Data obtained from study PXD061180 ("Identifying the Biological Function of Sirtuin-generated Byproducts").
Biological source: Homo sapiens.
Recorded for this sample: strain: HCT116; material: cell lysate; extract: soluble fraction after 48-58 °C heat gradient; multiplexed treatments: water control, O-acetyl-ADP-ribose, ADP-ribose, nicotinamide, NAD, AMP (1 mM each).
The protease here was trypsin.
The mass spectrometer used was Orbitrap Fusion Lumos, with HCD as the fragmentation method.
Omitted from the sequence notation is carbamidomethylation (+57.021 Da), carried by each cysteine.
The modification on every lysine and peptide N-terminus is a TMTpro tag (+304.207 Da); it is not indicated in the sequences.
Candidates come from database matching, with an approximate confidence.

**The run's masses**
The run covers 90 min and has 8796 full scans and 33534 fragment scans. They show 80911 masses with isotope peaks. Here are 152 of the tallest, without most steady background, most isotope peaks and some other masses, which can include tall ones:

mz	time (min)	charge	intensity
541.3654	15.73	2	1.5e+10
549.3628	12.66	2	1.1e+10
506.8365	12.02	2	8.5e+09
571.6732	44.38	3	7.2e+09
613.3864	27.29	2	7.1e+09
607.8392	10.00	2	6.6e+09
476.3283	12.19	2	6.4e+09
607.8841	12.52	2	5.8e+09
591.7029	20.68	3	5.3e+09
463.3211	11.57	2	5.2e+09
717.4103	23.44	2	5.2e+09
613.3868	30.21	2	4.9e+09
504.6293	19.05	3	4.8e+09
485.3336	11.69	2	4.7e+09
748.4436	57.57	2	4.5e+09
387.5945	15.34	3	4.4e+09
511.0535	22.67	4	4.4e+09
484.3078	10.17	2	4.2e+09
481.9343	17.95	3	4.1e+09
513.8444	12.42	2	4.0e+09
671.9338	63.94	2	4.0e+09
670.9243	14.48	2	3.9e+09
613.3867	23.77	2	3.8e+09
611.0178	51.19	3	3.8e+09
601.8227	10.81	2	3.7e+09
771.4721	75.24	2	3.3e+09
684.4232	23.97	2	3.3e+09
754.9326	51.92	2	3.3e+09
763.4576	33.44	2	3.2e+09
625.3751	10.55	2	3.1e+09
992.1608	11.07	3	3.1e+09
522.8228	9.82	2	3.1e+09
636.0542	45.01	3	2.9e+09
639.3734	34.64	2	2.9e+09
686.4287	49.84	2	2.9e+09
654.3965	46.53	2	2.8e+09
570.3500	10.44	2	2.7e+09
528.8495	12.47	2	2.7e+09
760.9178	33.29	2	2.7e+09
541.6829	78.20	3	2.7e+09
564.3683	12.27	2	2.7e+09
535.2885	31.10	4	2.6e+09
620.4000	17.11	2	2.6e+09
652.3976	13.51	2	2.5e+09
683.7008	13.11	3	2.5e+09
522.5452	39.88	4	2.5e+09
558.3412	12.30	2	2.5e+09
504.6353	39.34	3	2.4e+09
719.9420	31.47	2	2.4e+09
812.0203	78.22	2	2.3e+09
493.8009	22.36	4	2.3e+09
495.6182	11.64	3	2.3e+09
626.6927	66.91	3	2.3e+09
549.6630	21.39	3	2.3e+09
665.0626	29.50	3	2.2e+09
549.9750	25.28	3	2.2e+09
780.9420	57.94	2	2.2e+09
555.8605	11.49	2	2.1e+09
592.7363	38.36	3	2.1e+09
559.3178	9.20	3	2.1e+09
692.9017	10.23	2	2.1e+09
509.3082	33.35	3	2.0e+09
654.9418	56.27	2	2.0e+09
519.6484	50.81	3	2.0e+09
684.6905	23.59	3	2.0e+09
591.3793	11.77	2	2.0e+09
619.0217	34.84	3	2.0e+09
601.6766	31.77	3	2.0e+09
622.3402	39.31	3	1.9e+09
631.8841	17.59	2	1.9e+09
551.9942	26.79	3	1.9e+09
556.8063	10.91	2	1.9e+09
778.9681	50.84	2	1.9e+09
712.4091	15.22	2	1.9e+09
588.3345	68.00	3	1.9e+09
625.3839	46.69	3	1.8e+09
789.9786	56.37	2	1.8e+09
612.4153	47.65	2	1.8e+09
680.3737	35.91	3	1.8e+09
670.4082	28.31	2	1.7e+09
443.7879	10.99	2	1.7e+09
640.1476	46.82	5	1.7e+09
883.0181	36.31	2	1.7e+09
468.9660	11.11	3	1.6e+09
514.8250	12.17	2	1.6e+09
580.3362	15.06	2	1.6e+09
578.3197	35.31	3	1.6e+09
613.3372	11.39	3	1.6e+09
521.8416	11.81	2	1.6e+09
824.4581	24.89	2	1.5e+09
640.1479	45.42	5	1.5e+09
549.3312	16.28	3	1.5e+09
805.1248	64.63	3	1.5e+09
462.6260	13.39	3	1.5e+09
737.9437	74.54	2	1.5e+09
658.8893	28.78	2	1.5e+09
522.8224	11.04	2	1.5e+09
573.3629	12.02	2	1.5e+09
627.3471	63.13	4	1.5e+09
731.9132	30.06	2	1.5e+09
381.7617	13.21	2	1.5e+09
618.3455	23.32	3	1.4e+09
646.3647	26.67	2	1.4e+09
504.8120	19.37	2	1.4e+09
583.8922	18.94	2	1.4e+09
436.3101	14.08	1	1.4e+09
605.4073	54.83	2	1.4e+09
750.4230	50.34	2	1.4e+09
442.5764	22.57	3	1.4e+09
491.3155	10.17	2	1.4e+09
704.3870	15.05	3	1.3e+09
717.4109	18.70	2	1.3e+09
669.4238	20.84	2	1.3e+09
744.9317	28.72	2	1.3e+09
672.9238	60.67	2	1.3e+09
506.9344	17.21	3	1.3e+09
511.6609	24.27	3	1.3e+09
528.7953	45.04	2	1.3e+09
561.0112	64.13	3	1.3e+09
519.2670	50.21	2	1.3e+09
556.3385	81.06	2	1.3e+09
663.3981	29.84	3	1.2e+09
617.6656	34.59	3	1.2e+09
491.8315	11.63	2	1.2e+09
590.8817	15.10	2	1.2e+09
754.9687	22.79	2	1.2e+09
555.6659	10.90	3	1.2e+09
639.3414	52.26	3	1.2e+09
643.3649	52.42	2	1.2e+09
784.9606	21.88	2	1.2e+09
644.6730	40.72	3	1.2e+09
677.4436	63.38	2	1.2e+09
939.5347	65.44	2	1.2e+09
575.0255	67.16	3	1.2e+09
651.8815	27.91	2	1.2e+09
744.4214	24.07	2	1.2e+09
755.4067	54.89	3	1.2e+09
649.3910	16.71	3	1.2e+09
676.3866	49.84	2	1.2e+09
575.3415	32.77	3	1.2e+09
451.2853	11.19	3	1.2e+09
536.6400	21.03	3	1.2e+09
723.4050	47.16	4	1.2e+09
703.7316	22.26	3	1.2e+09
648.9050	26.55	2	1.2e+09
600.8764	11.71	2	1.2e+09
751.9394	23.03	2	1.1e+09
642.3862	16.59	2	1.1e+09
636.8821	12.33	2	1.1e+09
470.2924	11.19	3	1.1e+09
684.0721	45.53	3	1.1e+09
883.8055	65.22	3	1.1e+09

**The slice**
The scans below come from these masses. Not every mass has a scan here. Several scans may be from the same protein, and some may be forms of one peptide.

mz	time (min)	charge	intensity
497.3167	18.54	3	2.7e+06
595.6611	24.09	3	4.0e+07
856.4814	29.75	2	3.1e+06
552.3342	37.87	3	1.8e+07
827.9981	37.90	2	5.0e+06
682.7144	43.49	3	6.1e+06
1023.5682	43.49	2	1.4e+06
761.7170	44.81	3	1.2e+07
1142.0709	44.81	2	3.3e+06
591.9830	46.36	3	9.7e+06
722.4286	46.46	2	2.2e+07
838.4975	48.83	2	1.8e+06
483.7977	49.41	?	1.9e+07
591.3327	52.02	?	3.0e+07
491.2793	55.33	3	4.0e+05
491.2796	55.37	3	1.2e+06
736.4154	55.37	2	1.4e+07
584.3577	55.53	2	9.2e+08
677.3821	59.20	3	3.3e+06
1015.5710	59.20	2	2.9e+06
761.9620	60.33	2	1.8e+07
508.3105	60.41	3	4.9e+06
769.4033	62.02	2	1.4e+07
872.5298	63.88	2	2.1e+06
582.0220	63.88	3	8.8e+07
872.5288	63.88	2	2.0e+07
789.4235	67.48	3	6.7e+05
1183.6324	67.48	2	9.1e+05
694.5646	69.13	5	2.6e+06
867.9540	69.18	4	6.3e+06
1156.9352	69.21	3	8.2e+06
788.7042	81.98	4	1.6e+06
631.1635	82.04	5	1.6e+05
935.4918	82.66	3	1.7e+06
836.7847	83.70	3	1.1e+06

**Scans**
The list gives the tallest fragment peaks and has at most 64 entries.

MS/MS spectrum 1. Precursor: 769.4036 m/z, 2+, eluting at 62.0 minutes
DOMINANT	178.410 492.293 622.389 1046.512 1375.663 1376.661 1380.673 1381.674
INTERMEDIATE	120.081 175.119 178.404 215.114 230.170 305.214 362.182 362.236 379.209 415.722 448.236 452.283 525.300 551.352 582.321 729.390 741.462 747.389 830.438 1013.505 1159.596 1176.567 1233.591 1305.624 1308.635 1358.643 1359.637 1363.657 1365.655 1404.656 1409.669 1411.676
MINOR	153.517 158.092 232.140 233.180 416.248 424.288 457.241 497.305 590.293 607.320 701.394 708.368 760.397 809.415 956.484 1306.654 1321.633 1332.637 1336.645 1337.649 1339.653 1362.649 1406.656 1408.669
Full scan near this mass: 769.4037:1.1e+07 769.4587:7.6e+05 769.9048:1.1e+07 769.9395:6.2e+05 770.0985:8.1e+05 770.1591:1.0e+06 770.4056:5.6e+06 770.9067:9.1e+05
Match: GYGFTTDLFGR
ID confidence: confident
Source protein: Heterogeneous nuclear ribonucleoprotein F (HNRNPF, P52597)
Peak labels: 175.119 y_1+, 232.140 y_2+, 379.209 y_3+, 492.293 y_4+, 607.320 y_5+, 708.368 y_6+, 809.415 y_7+, 956.484 y_8+, 1013.505 y_9+, 1176.567 y_10+, 362.236 b_1+, 525.300 b_2+, 582.321 b_3+, 729.390 b_4+, 830.438 b_5+, 1046.512 b_7+, 1159.596 b_8+, 1306.654 b_9+, 158.092 y_1-NH3+, 215.114 y_2-NH3+, 362.182 y_3-NH3+, 590.293 y_5-NH3+, 497.305 a_2+, 701.394 a_4+, 760.397 precursor-H2O++, 120.081 immonium F, 305.214 cleaved tag

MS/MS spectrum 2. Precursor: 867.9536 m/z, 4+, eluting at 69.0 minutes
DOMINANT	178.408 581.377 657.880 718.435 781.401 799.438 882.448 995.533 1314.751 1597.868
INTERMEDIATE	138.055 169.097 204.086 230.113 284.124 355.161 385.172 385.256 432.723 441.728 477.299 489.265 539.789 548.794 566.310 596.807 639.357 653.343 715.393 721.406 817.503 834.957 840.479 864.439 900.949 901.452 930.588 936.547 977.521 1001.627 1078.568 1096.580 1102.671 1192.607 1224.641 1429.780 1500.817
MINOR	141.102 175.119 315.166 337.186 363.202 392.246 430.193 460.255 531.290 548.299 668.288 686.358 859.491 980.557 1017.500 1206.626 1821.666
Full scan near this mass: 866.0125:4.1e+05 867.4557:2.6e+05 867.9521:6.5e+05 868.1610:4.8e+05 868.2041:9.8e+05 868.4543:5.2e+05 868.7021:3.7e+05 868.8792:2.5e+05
Match: SSSSQTLTQFDSNIAPADPDTAIVHPVPIR
ID confidence: confident
Source protein: RalBP1-associated Eps domain-containing protein 1 (REPS1, Q96D71)
Peak labels: 175.119 y_1+, 385.256 y_3+, 581.377 y_5+, 718.435 y_6+, 817.503 y_7+, 930.588 y_8+, 1001.627 y_9+, 1102.671 y_10+, 1314.751 y_12+, 657.880 y_12++, 1429.780 y_13+, 715.393 y_13++, 1500.817 y_14+, 1597.868 y_15+, 799.438 y_15++, 834.957 y_16++, 392.246 b_1+, 566.310 b_3+, 653.343 b_4+, 781.401 b_5+, 882.448 b_6+, 995.533 b_7+, 1096.580 b_8+, 1224.641 b_9+, 548.299 b_3-H2O+, 864.439 b_6-H2O+, 977.521 b_7-H2O+, 1078.568 b_8-H2O+, 1206.626 b_9-H2O+, 141.102 internal-AP-CO, 169.097 internal-AP, 230.113 internal-QT, 284.124 internal-PAD, 315.166 internal-SNI, 355.161 internal-APAD, 385.172 internal-PDTA, 430.193 internal-DSNI

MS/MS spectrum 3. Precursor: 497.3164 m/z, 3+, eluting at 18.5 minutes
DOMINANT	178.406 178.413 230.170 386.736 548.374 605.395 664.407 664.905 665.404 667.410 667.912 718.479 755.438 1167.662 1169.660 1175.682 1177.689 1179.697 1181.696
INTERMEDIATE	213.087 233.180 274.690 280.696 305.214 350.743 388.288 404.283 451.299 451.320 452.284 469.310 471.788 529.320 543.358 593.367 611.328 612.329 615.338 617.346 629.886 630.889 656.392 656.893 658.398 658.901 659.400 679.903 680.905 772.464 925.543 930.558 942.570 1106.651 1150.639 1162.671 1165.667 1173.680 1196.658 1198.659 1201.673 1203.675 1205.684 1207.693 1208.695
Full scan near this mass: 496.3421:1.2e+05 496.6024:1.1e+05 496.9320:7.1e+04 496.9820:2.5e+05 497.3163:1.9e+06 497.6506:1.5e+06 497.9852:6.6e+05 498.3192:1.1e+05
Match: VRPDLGPK
ID confidence: confident
Source protein: Lysine-specific demethylase 3B (KDM3B, Q7LBC6) (or a close relative)
Peak labels: 451.320 y_1+, 548.374 y_2+, 274.690 y_2++, 605.395 y_3+, 718.479 y_4+, 930.558 y_6+, 404.283 b_1+, 280.696 b_2++, 772.464 b_4+, 386.736 b_4++, 942.570 b_6+, 471.788 b_6++, 543.358 b_2-NH3+, 755.438 b_4-NH3+, 925.543 b_6-NH3+, 305.214 cleaved tag

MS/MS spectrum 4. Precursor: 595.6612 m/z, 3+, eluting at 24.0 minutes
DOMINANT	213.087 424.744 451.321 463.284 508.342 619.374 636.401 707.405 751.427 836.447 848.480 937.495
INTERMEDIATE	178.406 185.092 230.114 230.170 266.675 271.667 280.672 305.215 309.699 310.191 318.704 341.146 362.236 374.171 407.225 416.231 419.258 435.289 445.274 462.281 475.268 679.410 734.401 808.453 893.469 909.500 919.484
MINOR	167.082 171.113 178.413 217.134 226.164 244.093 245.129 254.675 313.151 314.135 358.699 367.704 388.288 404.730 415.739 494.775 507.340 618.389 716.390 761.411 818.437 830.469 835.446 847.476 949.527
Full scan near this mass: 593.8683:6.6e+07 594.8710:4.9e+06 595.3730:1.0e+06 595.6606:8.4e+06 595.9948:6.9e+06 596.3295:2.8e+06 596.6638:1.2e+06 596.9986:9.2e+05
Match: GTPFETPDQGK
ID confidence: confident
Source protein: ORM1-like protein 1 (ORMDL1, Q9P0S3) (or a close relative)
Peak labels: 451.321 y_1+, 226.164 y_1++, 508.342 y_2+, 254.675 y_2++, 636.401 y_3+, 318.704 y_3++, 751.427 y_4+, 848.480 y_5+, 424.744 y_5++, 949.527 y_6+, 475.268 y_6++, 362.236 b_1+, 463.284 b_2+, 707.405 b_4+, 836.447 b_5+, 937.495 b_6+, 618.389 y_3-H2O+, 619.374 y_3-NH3+, 310.191 y_3-NH3++, 734.401 y_4-NH3+, 367.704 y_4-NH3++, 830.469 y_5-H2O+, 415.739 y_5-H2O++, 416.231 y_5-NH3++, 445.274 b_2-H2O+, 818.437 b_5-H2O+, 919.484 b_6-H2O+, 435.289 a_2+, 679.410 a_4+, 808.453 a_5+, 909.500 a_6+, 185.092 internal-PD-CO, 213.087 internal-PD, 217.134 internal-PF-CO, 244.093 internal-DQ, 245.129 internal-PF, 314.135 internal-TPD, 341.146 internal-PDQ, 374.171 internal-PFE, 305.215 cleaved tag

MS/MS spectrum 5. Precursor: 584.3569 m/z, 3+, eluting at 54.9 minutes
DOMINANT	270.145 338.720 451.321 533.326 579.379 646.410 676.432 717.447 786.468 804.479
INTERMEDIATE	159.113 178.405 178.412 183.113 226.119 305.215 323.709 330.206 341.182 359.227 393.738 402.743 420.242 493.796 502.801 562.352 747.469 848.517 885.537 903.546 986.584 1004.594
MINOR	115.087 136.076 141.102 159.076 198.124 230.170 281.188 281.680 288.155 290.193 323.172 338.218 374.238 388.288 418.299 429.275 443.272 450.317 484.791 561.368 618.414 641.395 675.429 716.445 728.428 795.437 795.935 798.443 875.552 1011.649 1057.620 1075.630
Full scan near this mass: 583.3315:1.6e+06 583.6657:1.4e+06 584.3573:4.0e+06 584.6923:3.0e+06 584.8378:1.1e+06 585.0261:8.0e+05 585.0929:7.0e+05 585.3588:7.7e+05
Match: DLLASVTAPQK
ID confidence: confident
Source protein: Pigment epithelium-derived factor (SERPINF1, Q95121, Bos taurus), a common contaminant
Peak labels: 451.321 y_1+, 579.379 y_2+, 290.193 y_2++, 676.432 y_3+, 338.720 y_3++, 747.469 y_4+, 374.238 y_4++, 848.517 y_5+, 420.242 b_1+, 533.326 b_2+, 646.410 b_3+, 717.447 b_4+, 804.479 b_5+, 903.546 b_6+, 1004.594 b_7+, 1075.630 b_8+, 561.368 y_2-H2O+, 562.352 y_2-NH3+, 281.680 y_2-NH3++, 330.206 y_3-NH3++, 786.468 b_5-H2O+, 885.537 b_6-H2O+, 986.584 b_7-H2O+, 1057.620 b_8-H2O+, 618.414 a_3+, 875.552 a_6+, 159.076 internal-AS, 198.124 internal-PQ-CO, 226.119 internal-PQ, 270.145 internal-TAP, 288.155 internal-SVT, 305.215 cleaved tag

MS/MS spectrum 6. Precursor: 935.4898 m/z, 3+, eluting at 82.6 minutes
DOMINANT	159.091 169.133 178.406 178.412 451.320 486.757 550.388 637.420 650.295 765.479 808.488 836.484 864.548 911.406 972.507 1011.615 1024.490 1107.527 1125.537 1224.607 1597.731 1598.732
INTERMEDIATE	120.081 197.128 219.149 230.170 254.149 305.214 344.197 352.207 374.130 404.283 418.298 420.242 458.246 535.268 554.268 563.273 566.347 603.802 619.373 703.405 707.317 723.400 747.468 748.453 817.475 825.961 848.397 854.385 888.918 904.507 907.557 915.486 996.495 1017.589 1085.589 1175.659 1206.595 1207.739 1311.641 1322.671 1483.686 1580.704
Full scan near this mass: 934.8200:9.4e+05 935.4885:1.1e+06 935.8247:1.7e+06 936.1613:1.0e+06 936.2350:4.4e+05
Match: DDN(+0.98)GFGLTVSGDNPVFVQSVK
ID confidence: confident
Source protein: Rho guanine nucleotide exchange factor 12 (ARHGEF12, Q9NZN5)
Peak labels: 451.320 y_1+, 550.388 y_2+, 637.420 y_3+, 765.479 y_4+, 864.548 y_5+, 1011.615 y_6+, 1207.739 y_8+, 420.242 b_1+, 535.268 b_2+, 650.295 b_3+, 707.317 b_4+, 854.385 b_5+, 911.406 b_6+, 1024.490 b_7+, 1125.537 b_8+, 1224.607 b_9+, 1311.641 b_10+, 1483.686 b_12+, 1597.731 b_13+, 747.468 y_4-H2O+, 748.453 y_4-NH3+, 1107.527 b_8-H2O+, 1206.595 b_9-H2O+, 1580.704 b_13-NH3+, 996.495 a_7+, 169.133 internal-PV-CO, 197.128 internal-PV, 344.197 internal-PVF, 374.130 internal-SGDN, 120.081 immonium F, 305.214 cleaved tag, 1598.732 b_13+ 13C

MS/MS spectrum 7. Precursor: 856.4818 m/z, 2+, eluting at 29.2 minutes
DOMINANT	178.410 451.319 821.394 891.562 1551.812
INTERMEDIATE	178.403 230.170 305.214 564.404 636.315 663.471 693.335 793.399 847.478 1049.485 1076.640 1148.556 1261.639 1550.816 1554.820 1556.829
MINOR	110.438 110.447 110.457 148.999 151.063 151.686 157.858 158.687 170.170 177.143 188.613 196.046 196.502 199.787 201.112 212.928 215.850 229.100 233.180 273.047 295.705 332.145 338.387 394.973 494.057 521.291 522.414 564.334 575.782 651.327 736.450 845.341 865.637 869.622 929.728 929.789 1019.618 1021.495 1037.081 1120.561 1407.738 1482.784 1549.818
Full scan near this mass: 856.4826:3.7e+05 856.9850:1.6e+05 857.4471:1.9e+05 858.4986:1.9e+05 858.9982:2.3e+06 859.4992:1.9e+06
Match: SEDGQPMVLK
ID confidence: confident
Source protein: Lysine-specific demethylase 3B (KDM3B, Q7LBC6)
Peak labels: 451.319 y_1+, 564.404 y_2+, 663.471 y_3+, 891.562 y_5+, 1019.618 y_6+, 1076.640 y_7+, 521.291 b_2+, 636.315 b_3+, 693.335 b_4+, 821.394 b_5+, 1049.485 b_7+, 1148.556 b_8+, 1261.639 b_9+, 793.399 a_5+, 1021.495 a_7+, 1120.561 a_8+, 847.478 precursor-H2O++, 229.100 internal-PM, 305.214 cleaved tag

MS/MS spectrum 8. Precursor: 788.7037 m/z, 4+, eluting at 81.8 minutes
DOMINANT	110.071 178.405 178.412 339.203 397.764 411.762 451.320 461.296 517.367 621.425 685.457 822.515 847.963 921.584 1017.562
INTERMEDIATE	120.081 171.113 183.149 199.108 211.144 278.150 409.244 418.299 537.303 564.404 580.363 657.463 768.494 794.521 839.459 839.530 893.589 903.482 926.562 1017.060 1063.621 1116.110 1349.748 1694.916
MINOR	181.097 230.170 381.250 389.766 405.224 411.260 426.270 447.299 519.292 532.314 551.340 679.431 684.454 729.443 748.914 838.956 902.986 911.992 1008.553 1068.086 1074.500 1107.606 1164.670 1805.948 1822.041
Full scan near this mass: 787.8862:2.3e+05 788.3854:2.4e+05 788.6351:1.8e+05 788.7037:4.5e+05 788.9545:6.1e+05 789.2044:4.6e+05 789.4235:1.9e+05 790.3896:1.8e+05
Match: IVPAHVPTPIQPTFGGATHSAFGLK
ID confidence: confident
Source protein: Putative nuclear envelope pore membrane protein POM 121B (POM121B, A6NF01) (or a close relative)
Peak labels: 451.320 y_1+, 564.404 y_2+, 621.425 y_3+, 768.494 y_4+, 839.530 y_5+, 926.562 y_6+, 1063.621 y_7+, 532.314 y_7++, 1164.670 y_8+, 1349.748 y_11+, 748.914 y_12++, 1694.916 y_14+, 847.963 y_14++, 911.992 y_15++, 1017.060 y_17++, 1116.110 y_19++, 418.299 b_1+, 517.367 b_2+, 685.457 b_4+, 822.515 b_5+, 411.762 b_5++, 921.584 b_6+, 461.296 b_6++, 729.443 b_11++, 838.956 y_14-H2O++, 1805.948 y_15-NH3+, 902.986 y_15-H2O++, 903.482 y_15-NH3++, 1008.553 y_17-NH3++, 1107.606 y_19-NH3++, 551.340 b_8-H2O++, 657.463 a_4+, 794.521 a_5+, 893.589 a_6+, 171.113 internal-GL, 181.097 internal-PT-H2O, 183.149 internal-PI-CO, 199.108 internal-PT, 211.144 internal-PI, 339.203 internal-PIQ, 405.224 internal-VPAH, 409.244 internal-PTPI, 537.303 internal-PTPIQ, 110.071 immonium H, 120.081 immonium F, 839.459 y_14-H2O++ 13C, 1017.562 y_17++ 13C

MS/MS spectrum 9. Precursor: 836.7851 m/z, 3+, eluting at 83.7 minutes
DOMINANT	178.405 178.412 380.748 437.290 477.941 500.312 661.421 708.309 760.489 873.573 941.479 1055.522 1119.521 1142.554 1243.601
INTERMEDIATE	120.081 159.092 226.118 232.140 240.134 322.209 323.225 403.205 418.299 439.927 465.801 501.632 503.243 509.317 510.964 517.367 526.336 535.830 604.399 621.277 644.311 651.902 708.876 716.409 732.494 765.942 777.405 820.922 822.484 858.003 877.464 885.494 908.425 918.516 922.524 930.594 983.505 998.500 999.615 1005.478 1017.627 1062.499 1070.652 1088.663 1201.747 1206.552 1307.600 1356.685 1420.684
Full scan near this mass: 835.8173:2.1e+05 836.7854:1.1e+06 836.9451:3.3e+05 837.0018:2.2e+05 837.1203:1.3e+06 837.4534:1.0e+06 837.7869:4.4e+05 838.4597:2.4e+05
Match: LVSGVLGSALTSGGPSLSAM(+15.99)GNGR
ID confidence: confident
Source protein: Lysine-specific demethylase 3B (KDM3B, Q7LBC6)
Peak labels: 232.140 y_2+, 403.205 y_4+, 621.277 y_6+, 708.309 y_7+, 908.425 y_9+, 1005.478 y_10+, 503.243 y_10++, 1062.499 y_11+, 1119.521 y_12+, 1206.552 y_13+, 1307.600 y_14+, 1420.684 y_15+, 418.299 b_1+, 517.367 b_2+, 604.399 b_3+, 661.421 b_4+, 760.489 b_5+, 873.573 b_6+, 930.594 b_7+, 1017.627 b_8+, 1088.663 b_9+, 1201.747 b_10+, 644.311 y_7-CH4SO+, 941.479 y_10-CH4SO+, 998.500 y_11-CH4SO+, 1055.522 y_12-CH4SO+, 1142.554 y_13-CH4SO+, 1243.601 y_14-CH4SO+, 1356.685 y_15-CH4SO+, 999.615 b_8-H2O+, 1070.652 b_9-H2O+, 732.494 a_5+

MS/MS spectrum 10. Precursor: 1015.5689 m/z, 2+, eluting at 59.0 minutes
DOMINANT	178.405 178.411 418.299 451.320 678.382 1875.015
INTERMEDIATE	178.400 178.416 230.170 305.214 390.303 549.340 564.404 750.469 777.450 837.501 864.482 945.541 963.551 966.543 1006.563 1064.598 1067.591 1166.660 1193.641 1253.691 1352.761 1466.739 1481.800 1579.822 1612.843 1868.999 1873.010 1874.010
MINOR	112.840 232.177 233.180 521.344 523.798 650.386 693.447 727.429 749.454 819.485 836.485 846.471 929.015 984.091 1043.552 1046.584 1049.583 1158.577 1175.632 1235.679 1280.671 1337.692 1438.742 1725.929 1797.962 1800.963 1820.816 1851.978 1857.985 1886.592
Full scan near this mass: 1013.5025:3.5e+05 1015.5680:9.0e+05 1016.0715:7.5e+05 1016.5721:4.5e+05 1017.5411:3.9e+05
Match: LMEVSVTESGEIK
ID confidence: confident
Source protein: Lysine-specific demethylase 3B (KDM3B, Q7LBC6)
Peak labels: 451.320 y_1+, 564.404 y_2+, 693.447 y_3+, 750.469 y_4+, 837.501 y_5+, 966.543 y_6+, 1067.591 y_7+, 1166.660 y_8+, 1253.691 y_9+, 1352.761 y_10+, 1481.800 y_11+, 1612.843 y_12+, 418.299 b_1+, 549.340 b_2+, 678.382 b_3+, 777.450 b_4+, 864.482 b_5+, 963.551 b_6+, 1064.598 b_7+, 1193.641 b_8+, 1280.671 b_9+, 1337.692 b_10+, 1466.739 b_11+, 1579.822 b_12+, 819.485 y_5-H2O+, 1049.583 y_7-H2O+, 1235.679 y_9-H2O+, 846.471 b_5-H2O+, 945.541 b_6-H2O+, 1046.584 b_7-H2O+, 1175.632 b_8-H2O+, 390.303 a_1+, 521.344 a_2+, 650.386 a_3+, 749.454 a_4+, 836.485 a_5+, 1438.742 a_11+, 1006.563 precursor-H2O++, 305.214 cleaved tag

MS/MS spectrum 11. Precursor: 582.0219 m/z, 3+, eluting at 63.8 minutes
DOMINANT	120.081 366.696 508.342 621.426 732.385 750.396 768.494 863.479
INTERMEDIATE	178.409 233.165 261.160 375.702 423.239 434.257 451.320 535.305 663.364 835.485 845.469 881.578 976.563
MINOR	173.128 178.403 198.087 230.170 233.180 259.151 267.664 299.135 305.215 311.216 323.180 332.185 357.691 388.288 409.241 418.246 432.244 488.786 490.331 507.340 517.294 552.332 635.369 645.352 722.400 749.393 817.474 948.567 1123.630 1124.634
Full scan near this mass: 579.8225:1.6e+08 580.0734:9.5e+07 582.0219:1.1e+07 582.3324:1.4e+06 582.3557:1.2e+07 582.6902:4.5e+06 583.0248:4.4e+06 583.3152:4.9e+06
Match: TDTGALLFIGK
ID confidence: confident
Source protein: Pigment epithelium-derived factor (SERPINF1, Q95121, Bos taurus), a common contaminant
Peak labels: 451.320 y_1+, 508.342 y_2+, 621.426 y_3+, 311.216 y_3++, 768.494 y_4+, 881.578 y_5+, 750.396 b_5+, 863.479 b_6+, 976.563 b_7+, 1123.630 b_8+, 490.331 y_2-H2O+, 732.385 b_5-H2O+, 845.469 b_6-H2O+, 722.400 a_5+, 835.485 a_6+, 948.567 a_7+, 233.165 internal-LF-CO, 261.160 internal-LF, 120.081 immonium F, 305.215 cleaved tag, 1124.634 b_8+ 13C

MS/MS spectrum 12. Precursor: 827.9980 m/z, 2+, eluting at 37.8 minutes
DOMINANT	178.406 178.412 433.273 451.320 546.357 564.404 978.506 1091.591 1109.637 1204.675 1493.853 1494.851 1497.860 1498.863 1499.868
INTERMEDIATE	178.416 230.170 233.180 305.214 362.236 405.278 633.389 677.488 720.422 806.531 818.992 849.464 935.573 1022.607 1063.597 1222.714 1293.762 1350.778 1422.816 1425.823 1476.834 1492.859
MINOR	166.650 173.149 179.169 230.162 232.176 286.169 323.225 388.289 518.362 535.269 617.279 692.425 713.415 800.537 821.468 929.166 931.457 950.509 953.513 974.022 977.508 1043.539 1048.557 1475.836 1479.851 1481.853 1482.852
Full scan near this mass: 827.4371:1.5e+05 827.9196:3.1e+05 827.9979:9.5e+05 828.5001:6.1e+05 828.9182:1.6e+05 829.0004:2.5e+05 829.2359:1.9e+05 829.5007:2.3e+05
Match: GAISSEEIIK
ID confidence: confident
Source protein: Mediator of RNA polymerase II transcription subunit 4 (MED4, Q9NPJ6)
Peak labels: 451.320 y_1+, 564.404 y_2+, 677.488 y_3+, 806.531 y_4+, 935.573 y_5+, 1022.607 y_6+, 1109.637 y_7+, 1222.714 y_8+, 1293.762 y_9+, 362.236 b_1+, 433.273 b_2+, 546.357 b_3+, 633.389 b_4+, 720.422 b_5+, 849.464 b_6+, 978.506 b_7+, 1091.591 b_8+, 1204.675 b_9+, 405.278 a_2+, 518.362 a_3+, 692.425 a_5+, 821.468 a_6+, 950.509 a_7+, 1063.597 a_8+, 818.992 precursor-H2O++, 305.214 cleaved tag

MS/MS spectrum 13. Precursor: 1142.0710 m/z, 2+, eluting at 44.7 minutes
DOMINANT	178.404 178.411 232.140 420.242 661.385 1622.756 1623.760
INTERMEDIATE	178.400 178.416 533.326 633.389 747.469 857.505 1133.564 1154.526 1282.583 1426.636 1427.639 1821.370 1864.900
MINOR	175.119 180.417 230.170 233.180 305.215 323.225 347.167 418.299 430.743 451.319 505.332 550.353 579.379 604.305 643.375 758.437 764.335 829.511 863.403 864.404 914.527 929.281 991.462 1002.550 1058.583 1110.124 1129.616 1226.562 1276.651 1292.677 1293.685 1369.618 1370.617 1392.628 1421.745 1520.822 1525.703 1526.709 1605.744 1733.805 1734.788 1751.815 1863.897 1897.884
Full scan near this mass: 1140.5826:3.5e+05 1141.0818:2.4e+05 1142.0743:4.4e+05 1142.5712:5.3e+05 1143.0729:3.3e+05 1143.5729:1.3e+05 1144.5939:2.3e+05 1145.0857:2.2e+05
Match: DLQPVGSGAYGAVCSAVDGR
ID confidence: confident
Source protein: Mitogen-activated protein kinase 12 (MAPK12, P53778)
Peak labels: 175.119 y_1+, 232.140 y_2+, 347.167 y_3+, 604.305 y_6+, 764.335 y_7+, 863.403 y_8+, 991.462 y_10+, 1154.526 y_11+, 1282.583 y_13+, 1369.618 y_14+, 1426.636 y_15+, 1525.703 y_16+, 1622.756 y_17+, 1863.897 y_19+, 420.242 b_1+, 533.326 b_2+, 661.385 b_3+, 758.437 b_4+, 857.505 b_5+, 914.527 b_6+, 1058.583 b_8+, 1129.616 b_9+, 1292.677 b_10+, 1605.744 y_17-NH3+, 1733.805 y_18-NH3+, 643.375 b_3-H2O+, 505.332 a_2+, 633.389 a_3+, 829.511 a_5+, 1133.564 precursor-NH3++, 305.215 cleaved tag, 864.404 y_8+ 13C, 1293.685 b_10+ 13C, 1427.639 y_15+ 13C

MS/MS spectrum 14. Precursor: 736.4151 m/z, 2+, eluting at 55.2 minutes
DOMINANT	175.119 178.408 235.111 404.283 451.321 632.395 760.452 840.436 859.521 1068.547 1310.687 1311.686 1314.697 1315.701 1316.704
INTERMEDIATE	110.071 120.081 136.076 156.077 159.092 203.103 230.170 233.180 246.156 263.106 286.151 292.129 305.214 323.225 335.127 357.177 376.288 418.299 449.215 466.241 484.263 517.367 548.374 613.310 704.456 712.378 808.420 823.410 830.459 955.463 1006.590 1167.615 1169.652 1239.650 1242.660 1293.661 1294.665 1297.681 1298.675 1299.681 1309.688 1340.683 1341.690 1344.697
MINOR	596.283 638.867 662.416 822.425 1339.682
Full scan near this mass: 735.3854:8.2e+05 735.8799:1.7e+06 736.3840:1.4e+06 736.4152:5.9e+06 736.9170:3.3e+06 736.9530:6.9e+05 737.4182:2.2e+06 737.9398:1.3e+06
Match: VLDQVFYQR
ID confidence: confident
Source protein: Rho guanine nucleotide exchange factor 12 (ARHGEF12, Q9NZN5)
Peak labels: 175.119 y_1+, 466.241 y_3+, 613.310 y_4+, 712.378 y_5+, 840.436 y_6+, 955.463 y_7+, 1068.547 y_8+, 404.283 b_1+, 517.367 b_2+, 632.395 b_3+, 760.452 b_4+, 859.521 b_5+, 1006.590 b_6+, 1169.652 b_7+, 286.151 y_2-NH3+, 449.215 y_3-NH3+, 596.283 y_4-NH3+, 823.410 y_6-NH3+, 376.288 a_1+, 357.177 internal-LDQ, 120.081 immonium F, 136.076 immonium Y, 305.214 cleaved tag

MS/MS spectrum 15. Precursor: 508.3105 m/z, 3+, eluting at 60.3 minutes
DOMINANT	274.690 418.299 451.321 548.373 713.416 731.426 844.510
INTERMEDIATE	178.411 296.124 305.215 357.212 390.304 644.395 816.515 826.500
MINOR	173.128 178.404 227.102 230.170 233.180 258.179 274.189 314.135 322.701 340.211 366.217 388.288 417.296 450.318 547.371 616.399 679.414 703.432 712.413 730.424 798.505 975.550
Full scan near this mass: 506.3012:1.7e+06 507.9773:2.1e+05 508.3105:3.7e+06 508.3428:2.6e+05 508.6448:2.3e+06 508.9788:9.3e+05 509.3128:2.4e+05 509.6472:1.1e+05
Match: LPESLMPK
ID confidence: confident
Source protein: RalBP1-associated Eps domain-containing protein 1 (REPS1, Q96D71)
Peak labels: 451.321 y_1+, 548.373 y_2+, 274.690 y_2++, 679.414 y_3+, 340.211 y_3++, 418.299 b_1+, 644.395 b_3+, 731.426 b_4+, 844.510 b_5+, 975.550 b_6+, 713.416 b_4-H2O+, 826.500 b_5-H2O+, 390.304 a_1+, 616.399 a_3+, 703.432 a_4+, 816.515 a_5+, 227.102 internal-PE, 296.124 internal-PES-H2O, 314.135 internal-PES, 305.215 cleaved tag

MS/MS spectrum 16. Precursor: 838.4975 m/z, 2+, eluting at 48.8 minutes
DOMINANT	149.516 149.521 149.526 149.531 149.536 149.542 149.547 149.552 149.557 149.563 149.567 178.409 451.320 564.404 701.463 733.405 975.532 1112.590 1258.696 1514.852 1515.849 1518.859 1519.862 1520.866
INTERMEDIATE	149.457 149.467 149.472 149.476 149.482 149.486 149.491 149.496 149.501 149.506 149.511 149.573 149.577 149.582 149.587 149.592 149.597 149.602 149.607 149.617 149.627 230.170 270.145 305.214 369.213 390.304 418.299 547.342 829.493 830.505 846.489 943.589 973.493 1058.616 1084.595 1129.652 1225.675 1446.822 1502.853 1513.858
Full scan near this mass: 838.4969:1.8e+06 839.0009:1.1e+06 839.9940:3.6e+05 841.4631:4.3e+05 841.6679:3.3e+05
Match: IEADLEHLK
ID confidence: confident
Source protein: Rho guanine nucleotide exchange factor 12 (ARHGEF12, Q9NZN5)
Peak labels: 451.320 y_1+, 564.404 y_2+, 701.463 y_3+, 830.505 y_4+, 943.589 y_5+, 1058.616 y_6+, 1129.652 y_7+, 1258.696 y_8+, 418.299 b_1+, 547.342 b_2+, 733.405 b_4+, 846.489 b_5+, 975.532 b_6+, 1112.590 b_7+, 1225.675 b_8+, 390.304 a_1+, 1084.595 a_7+, 829.493 precursor-H2O++, 305.214 cleaved tag

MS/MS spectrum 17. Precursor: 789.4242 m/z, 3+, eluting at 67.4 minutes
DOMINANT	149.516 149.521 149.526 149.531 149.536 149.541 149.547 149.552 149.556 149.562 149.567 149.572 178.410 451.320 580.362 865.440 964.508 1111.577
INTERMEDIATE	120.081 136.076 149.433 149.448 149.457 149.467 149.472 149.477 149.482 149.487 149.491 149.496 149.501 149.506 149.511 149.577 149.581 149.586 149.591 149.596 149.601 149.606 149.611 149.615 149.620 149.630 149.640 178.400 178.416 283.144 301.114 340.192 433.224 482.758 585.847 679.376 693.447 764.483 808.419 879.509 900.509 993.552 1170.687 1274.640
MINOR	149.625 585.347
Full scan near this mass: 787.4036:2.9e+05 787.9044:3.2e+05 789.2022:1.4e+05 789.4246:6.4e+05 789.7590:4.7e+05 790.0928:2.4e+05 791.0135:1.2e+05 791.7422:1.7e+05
Match: M(+15.99)QVEGVFYVNDALEK
ID confidence: confident
Source protein: RNA-splicing ligase RtcB homolog (RTCB, Q9Y3I0)
Peak labels: 451.320 y_1+, 580.362 y_2+, 693.447 y_3+, 764.483 y_4+, 879.509 y_5+, 993.552 y_6+, 679.376 b_3+, 808.419 b_4+, 865.440 b_5+, 964.508 b_6+, 1111.577 b_7+, 1274.640 b_8+, 900.509 b_6-CH4SO+, 301.114 internal-NDA, 120.081 immonium F, 136.076 immonium Y

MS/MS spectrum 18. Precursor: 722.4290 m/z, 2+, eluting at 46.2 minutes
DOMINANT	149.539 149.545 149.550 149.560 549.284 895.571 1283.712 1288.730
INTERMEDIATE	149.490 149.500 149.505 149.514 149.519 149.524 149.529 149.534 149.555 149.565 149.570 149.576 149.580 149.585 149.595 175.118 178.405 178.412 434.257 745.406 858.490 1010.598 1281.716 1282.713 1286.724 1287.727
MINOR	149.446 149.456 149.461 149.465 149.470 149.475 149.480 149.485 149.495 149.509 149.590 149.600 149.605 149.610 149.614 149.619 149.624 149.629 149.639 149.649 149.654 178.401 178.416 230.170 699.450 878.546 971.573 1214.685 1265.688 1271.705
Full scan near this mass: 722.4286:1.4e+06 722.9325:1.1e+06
Match: EDPVLLQGIR
ID confidence: confident
Source protein: Lysine-specific demethylase 3B (KDM3B, Q7LBC6)
Peak labels: 175.118 y_1+, 699.450 y_6+, 895.571 y_8+, 1010.598 y_9+, 434.257 b_1+, 549.284 b_2+, 745.406 b_4+, 858.490 b_5+, 971.573 b_6+, 878.546 y_8-NH3+

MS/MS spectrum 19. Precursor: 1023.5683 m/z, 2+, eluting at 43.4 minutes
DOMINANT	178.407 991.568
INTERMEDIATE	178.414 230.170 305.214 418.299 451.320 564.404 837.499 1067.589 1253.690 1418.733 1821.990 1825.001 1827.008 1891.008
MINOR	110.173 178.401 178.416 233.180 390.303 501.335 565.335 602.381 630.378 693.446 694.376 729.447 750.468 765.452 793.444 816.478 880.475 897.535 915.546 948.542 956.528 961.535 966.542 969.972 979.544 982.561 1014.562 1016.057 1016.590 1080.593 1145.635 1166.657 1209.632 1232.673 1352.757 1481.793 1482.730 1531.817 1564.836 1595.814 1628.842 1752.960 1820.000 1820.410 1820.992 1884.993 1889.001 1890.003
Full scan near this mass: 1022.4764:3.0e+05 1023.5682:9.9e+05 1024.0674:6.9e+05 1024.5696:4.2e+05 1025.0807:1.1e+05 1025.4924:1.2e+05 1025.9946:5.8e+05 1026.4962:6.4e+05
Relative to scan 10, this peptide measures about 16.00 Da heavier. Shared peaks include that scan's y_4+, y_5+, y_6+, y_7+, y_8+, y_9+, y_10+ and y_11+. Shifted by that mass: scan 10's b_2+ to 565.335, b_3+ to 694.376, b_4+ to 793.444, b_5+ to 880.475, b_6+ to 979.544.
Match: LM(+15.99)EVSVTESGEIK
ID confidence: confident
Source protein: Lysine-specific demethylase 3B (KDM3B, Q7LBC6)
Peak labels: 451.320 y_1+, 564.404 y_2+, 693.446 y_3+, 750.468 y_4+, 837.499 y_5+, 966.542 y_6+, 1067.589 y_7+, 1166.657 y_8+, 1253.690 y_9+, 1352.757 y_10+, 1481.793 y_11+, 1628.842 y_12+, 418.299 b_1+, 565.335 b_2+, 694.376 b_3+, 793.444 b_4+, 880.475 b_5+, 979.544 b_6+, 1080.593 b_7+, 1209.632 b_8+, 1482.730 b_11+, 1595.814 b_12+, 1564.836 y_12-CH4SO+, 501.335 b_2-CH4SO+, 630.378 b_3-CH4SO+, 729.447 b_4-CH4SO+, 816.478 b_5-CH4SO+, 915.546 b_6-CH4SO+, 961.535 b_6-H2O+, 1016.590 b_7-CH4SO+, 1145.635 b_8-CH4SO+, 1232.673 b_9-CH4SO+, 1418.733 b_11-CH4SO+, 1531.817 b_12-CH4SO+, 390.303 a_1+, 765.452 a_4+, 991.568 precursor-CH4SO++, 1014.562 precursor-H2O++, 305.214 cleaved tag

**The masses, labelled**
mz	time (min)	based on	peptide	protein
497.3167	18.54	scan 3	VRPDLGPK	KDM3B (or a close relative)
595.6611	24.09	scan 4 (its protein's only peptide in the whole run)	GTPFETPDQGK	ORMDL1 (or a close relative) (rests on one peptide)
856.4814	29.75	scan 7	SEDGQPMVLK	KDM3B
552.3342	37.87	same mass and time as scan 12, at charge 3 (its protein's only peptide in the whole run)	GAISSEEIIK	MED4 (rests on one peptide)
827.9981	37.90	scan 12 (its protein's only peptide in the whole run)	GAISSEEIIK	MED4 (rests on one peptide)
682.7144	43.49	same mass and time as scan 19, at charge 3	LM(+15.99)EVSVTESGEIK	KDM3B
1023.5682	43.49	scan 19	LM(+15.99)EVSVTESGEIK	KDM3B
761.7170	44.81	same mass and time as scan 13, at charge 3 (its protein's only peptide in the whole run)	DLQPVGSGAYGAVCSAVDGR	MAPK12 (rests on one peptide)
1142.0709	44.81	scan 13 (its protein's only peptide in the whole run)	DLQPVGSGAYGAVCSAVDGR	MAPK12 (rests on one peptide)
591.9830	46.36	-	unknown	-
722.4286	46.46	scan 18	EDPVLLQGIR	KDM3B
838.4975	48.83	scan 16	IEADLEHLK	ARHGEF12
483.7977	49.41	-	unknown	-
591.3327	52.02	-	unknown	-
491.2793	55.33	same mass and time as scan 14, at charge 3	VLDQVFYQR	ARHGEF12
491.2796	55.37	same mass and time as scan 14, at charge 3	VLDQVFYQR	ARHGEF12
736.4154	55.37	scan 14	VLDQVFYQR	ARHGEF12
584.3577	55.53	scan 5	DLLASVTAPQK	SERPINF1 of Bos taurus, a contaminant
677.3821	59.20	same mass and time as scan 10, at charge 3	LMEVSVTESGEIK	KDM3B
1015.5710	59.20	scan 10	LMEVSVTESGEIK	KDM3B
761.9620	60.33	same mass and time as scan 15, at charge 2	LPESLMPK	REPS1
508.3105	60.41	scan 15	LPESLMPK	REPS1
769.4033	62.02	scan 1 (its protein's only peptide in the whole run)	GYGFTTDLFGR	HNRNPF (rests on one peptide)
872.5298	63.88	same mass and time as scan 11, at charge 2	TDTGALLFIGK	SERPINF1 of Bos taurus, a contaminant
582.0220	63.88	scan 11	TDTGALLFIGK	SERPINF1 of Bos taurus, a contaminant
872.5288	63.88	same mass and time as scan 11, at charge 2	TDTGALLFIGK	SERPINF1 of Bos taurus, a contaminant
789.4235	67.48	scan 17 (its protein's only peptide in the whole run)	M(+15.99)QVEGVFYVNDALEK	RTCB (rests on one peptide)
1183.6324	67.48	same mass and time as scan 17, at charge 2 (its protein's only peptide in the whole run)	M(+15.99)QVEGVFYVNDALEK	RTCB (rests on one peptide)
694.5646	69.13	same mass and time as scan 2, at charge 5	SSSSQTLTQFDSNIAPADPDTAIVHPVPIR	REPS1
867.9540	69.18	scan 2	SSSSQTLTQFDSNIAPADPDTAIVHPVPIR	REPS1
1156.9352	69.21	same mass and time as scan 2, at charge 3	SSSSQTLTQFDSNIAPADPDTAIVHPVPIR	REPS1
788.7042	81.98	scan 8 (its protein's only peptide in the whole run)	IVPAHVPTPIQPTFGGATHSAFGLK	POM121B (or a close relative) (rests on one peptide)
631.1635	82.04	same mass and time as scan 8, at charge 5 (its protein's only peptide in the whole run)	IVPAHVPTPIQPTFGGATHSAFGLK	POM121B (or a close relative) (rests on one peptide)
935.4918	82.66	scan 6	DDN(+0.98)GFGLTVSGDNPVFVQSVK	ARHGEF12
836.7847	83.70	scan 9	LVSGVLGSALTSGGPSLSAM(+15.99)GNGR	KDM3B

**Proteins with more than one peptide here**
- Scans 2 and 15: 2 peptides of RalBP1-associated Eps domain-containing protein 1 (REPS1, Q96D71). These scans cover residues 363-370 and 428-457 of its 796 residues.
- Scans 3, 7, 9, 10, 18 and 19: 5 peptides of Lysine-specific demethylase 3B (KDM3B, Q7LBC6). These scans cover residues 102-111, 228-240, 701-724, 1475-1484 and 1532-1539 of its 1761 residues. 1 of the peptides could also come from a close relative.
- Scans 5 and 11: 2 peptides of Pigment epithelium-derived factor (SERPINF1, Q95121, Bos taurus), a common contaminant. These scans cover residues 122-132 and 399-409 of its 416 residues.
- Scans 6, 14 and 16: 3 peptides of Rho guanine nucleotide exchange factor 12 (ARHGEF12, Q9NZN5). These scans cover residues 78-98, 808-816 and 1510-1518 of its 1544 residues.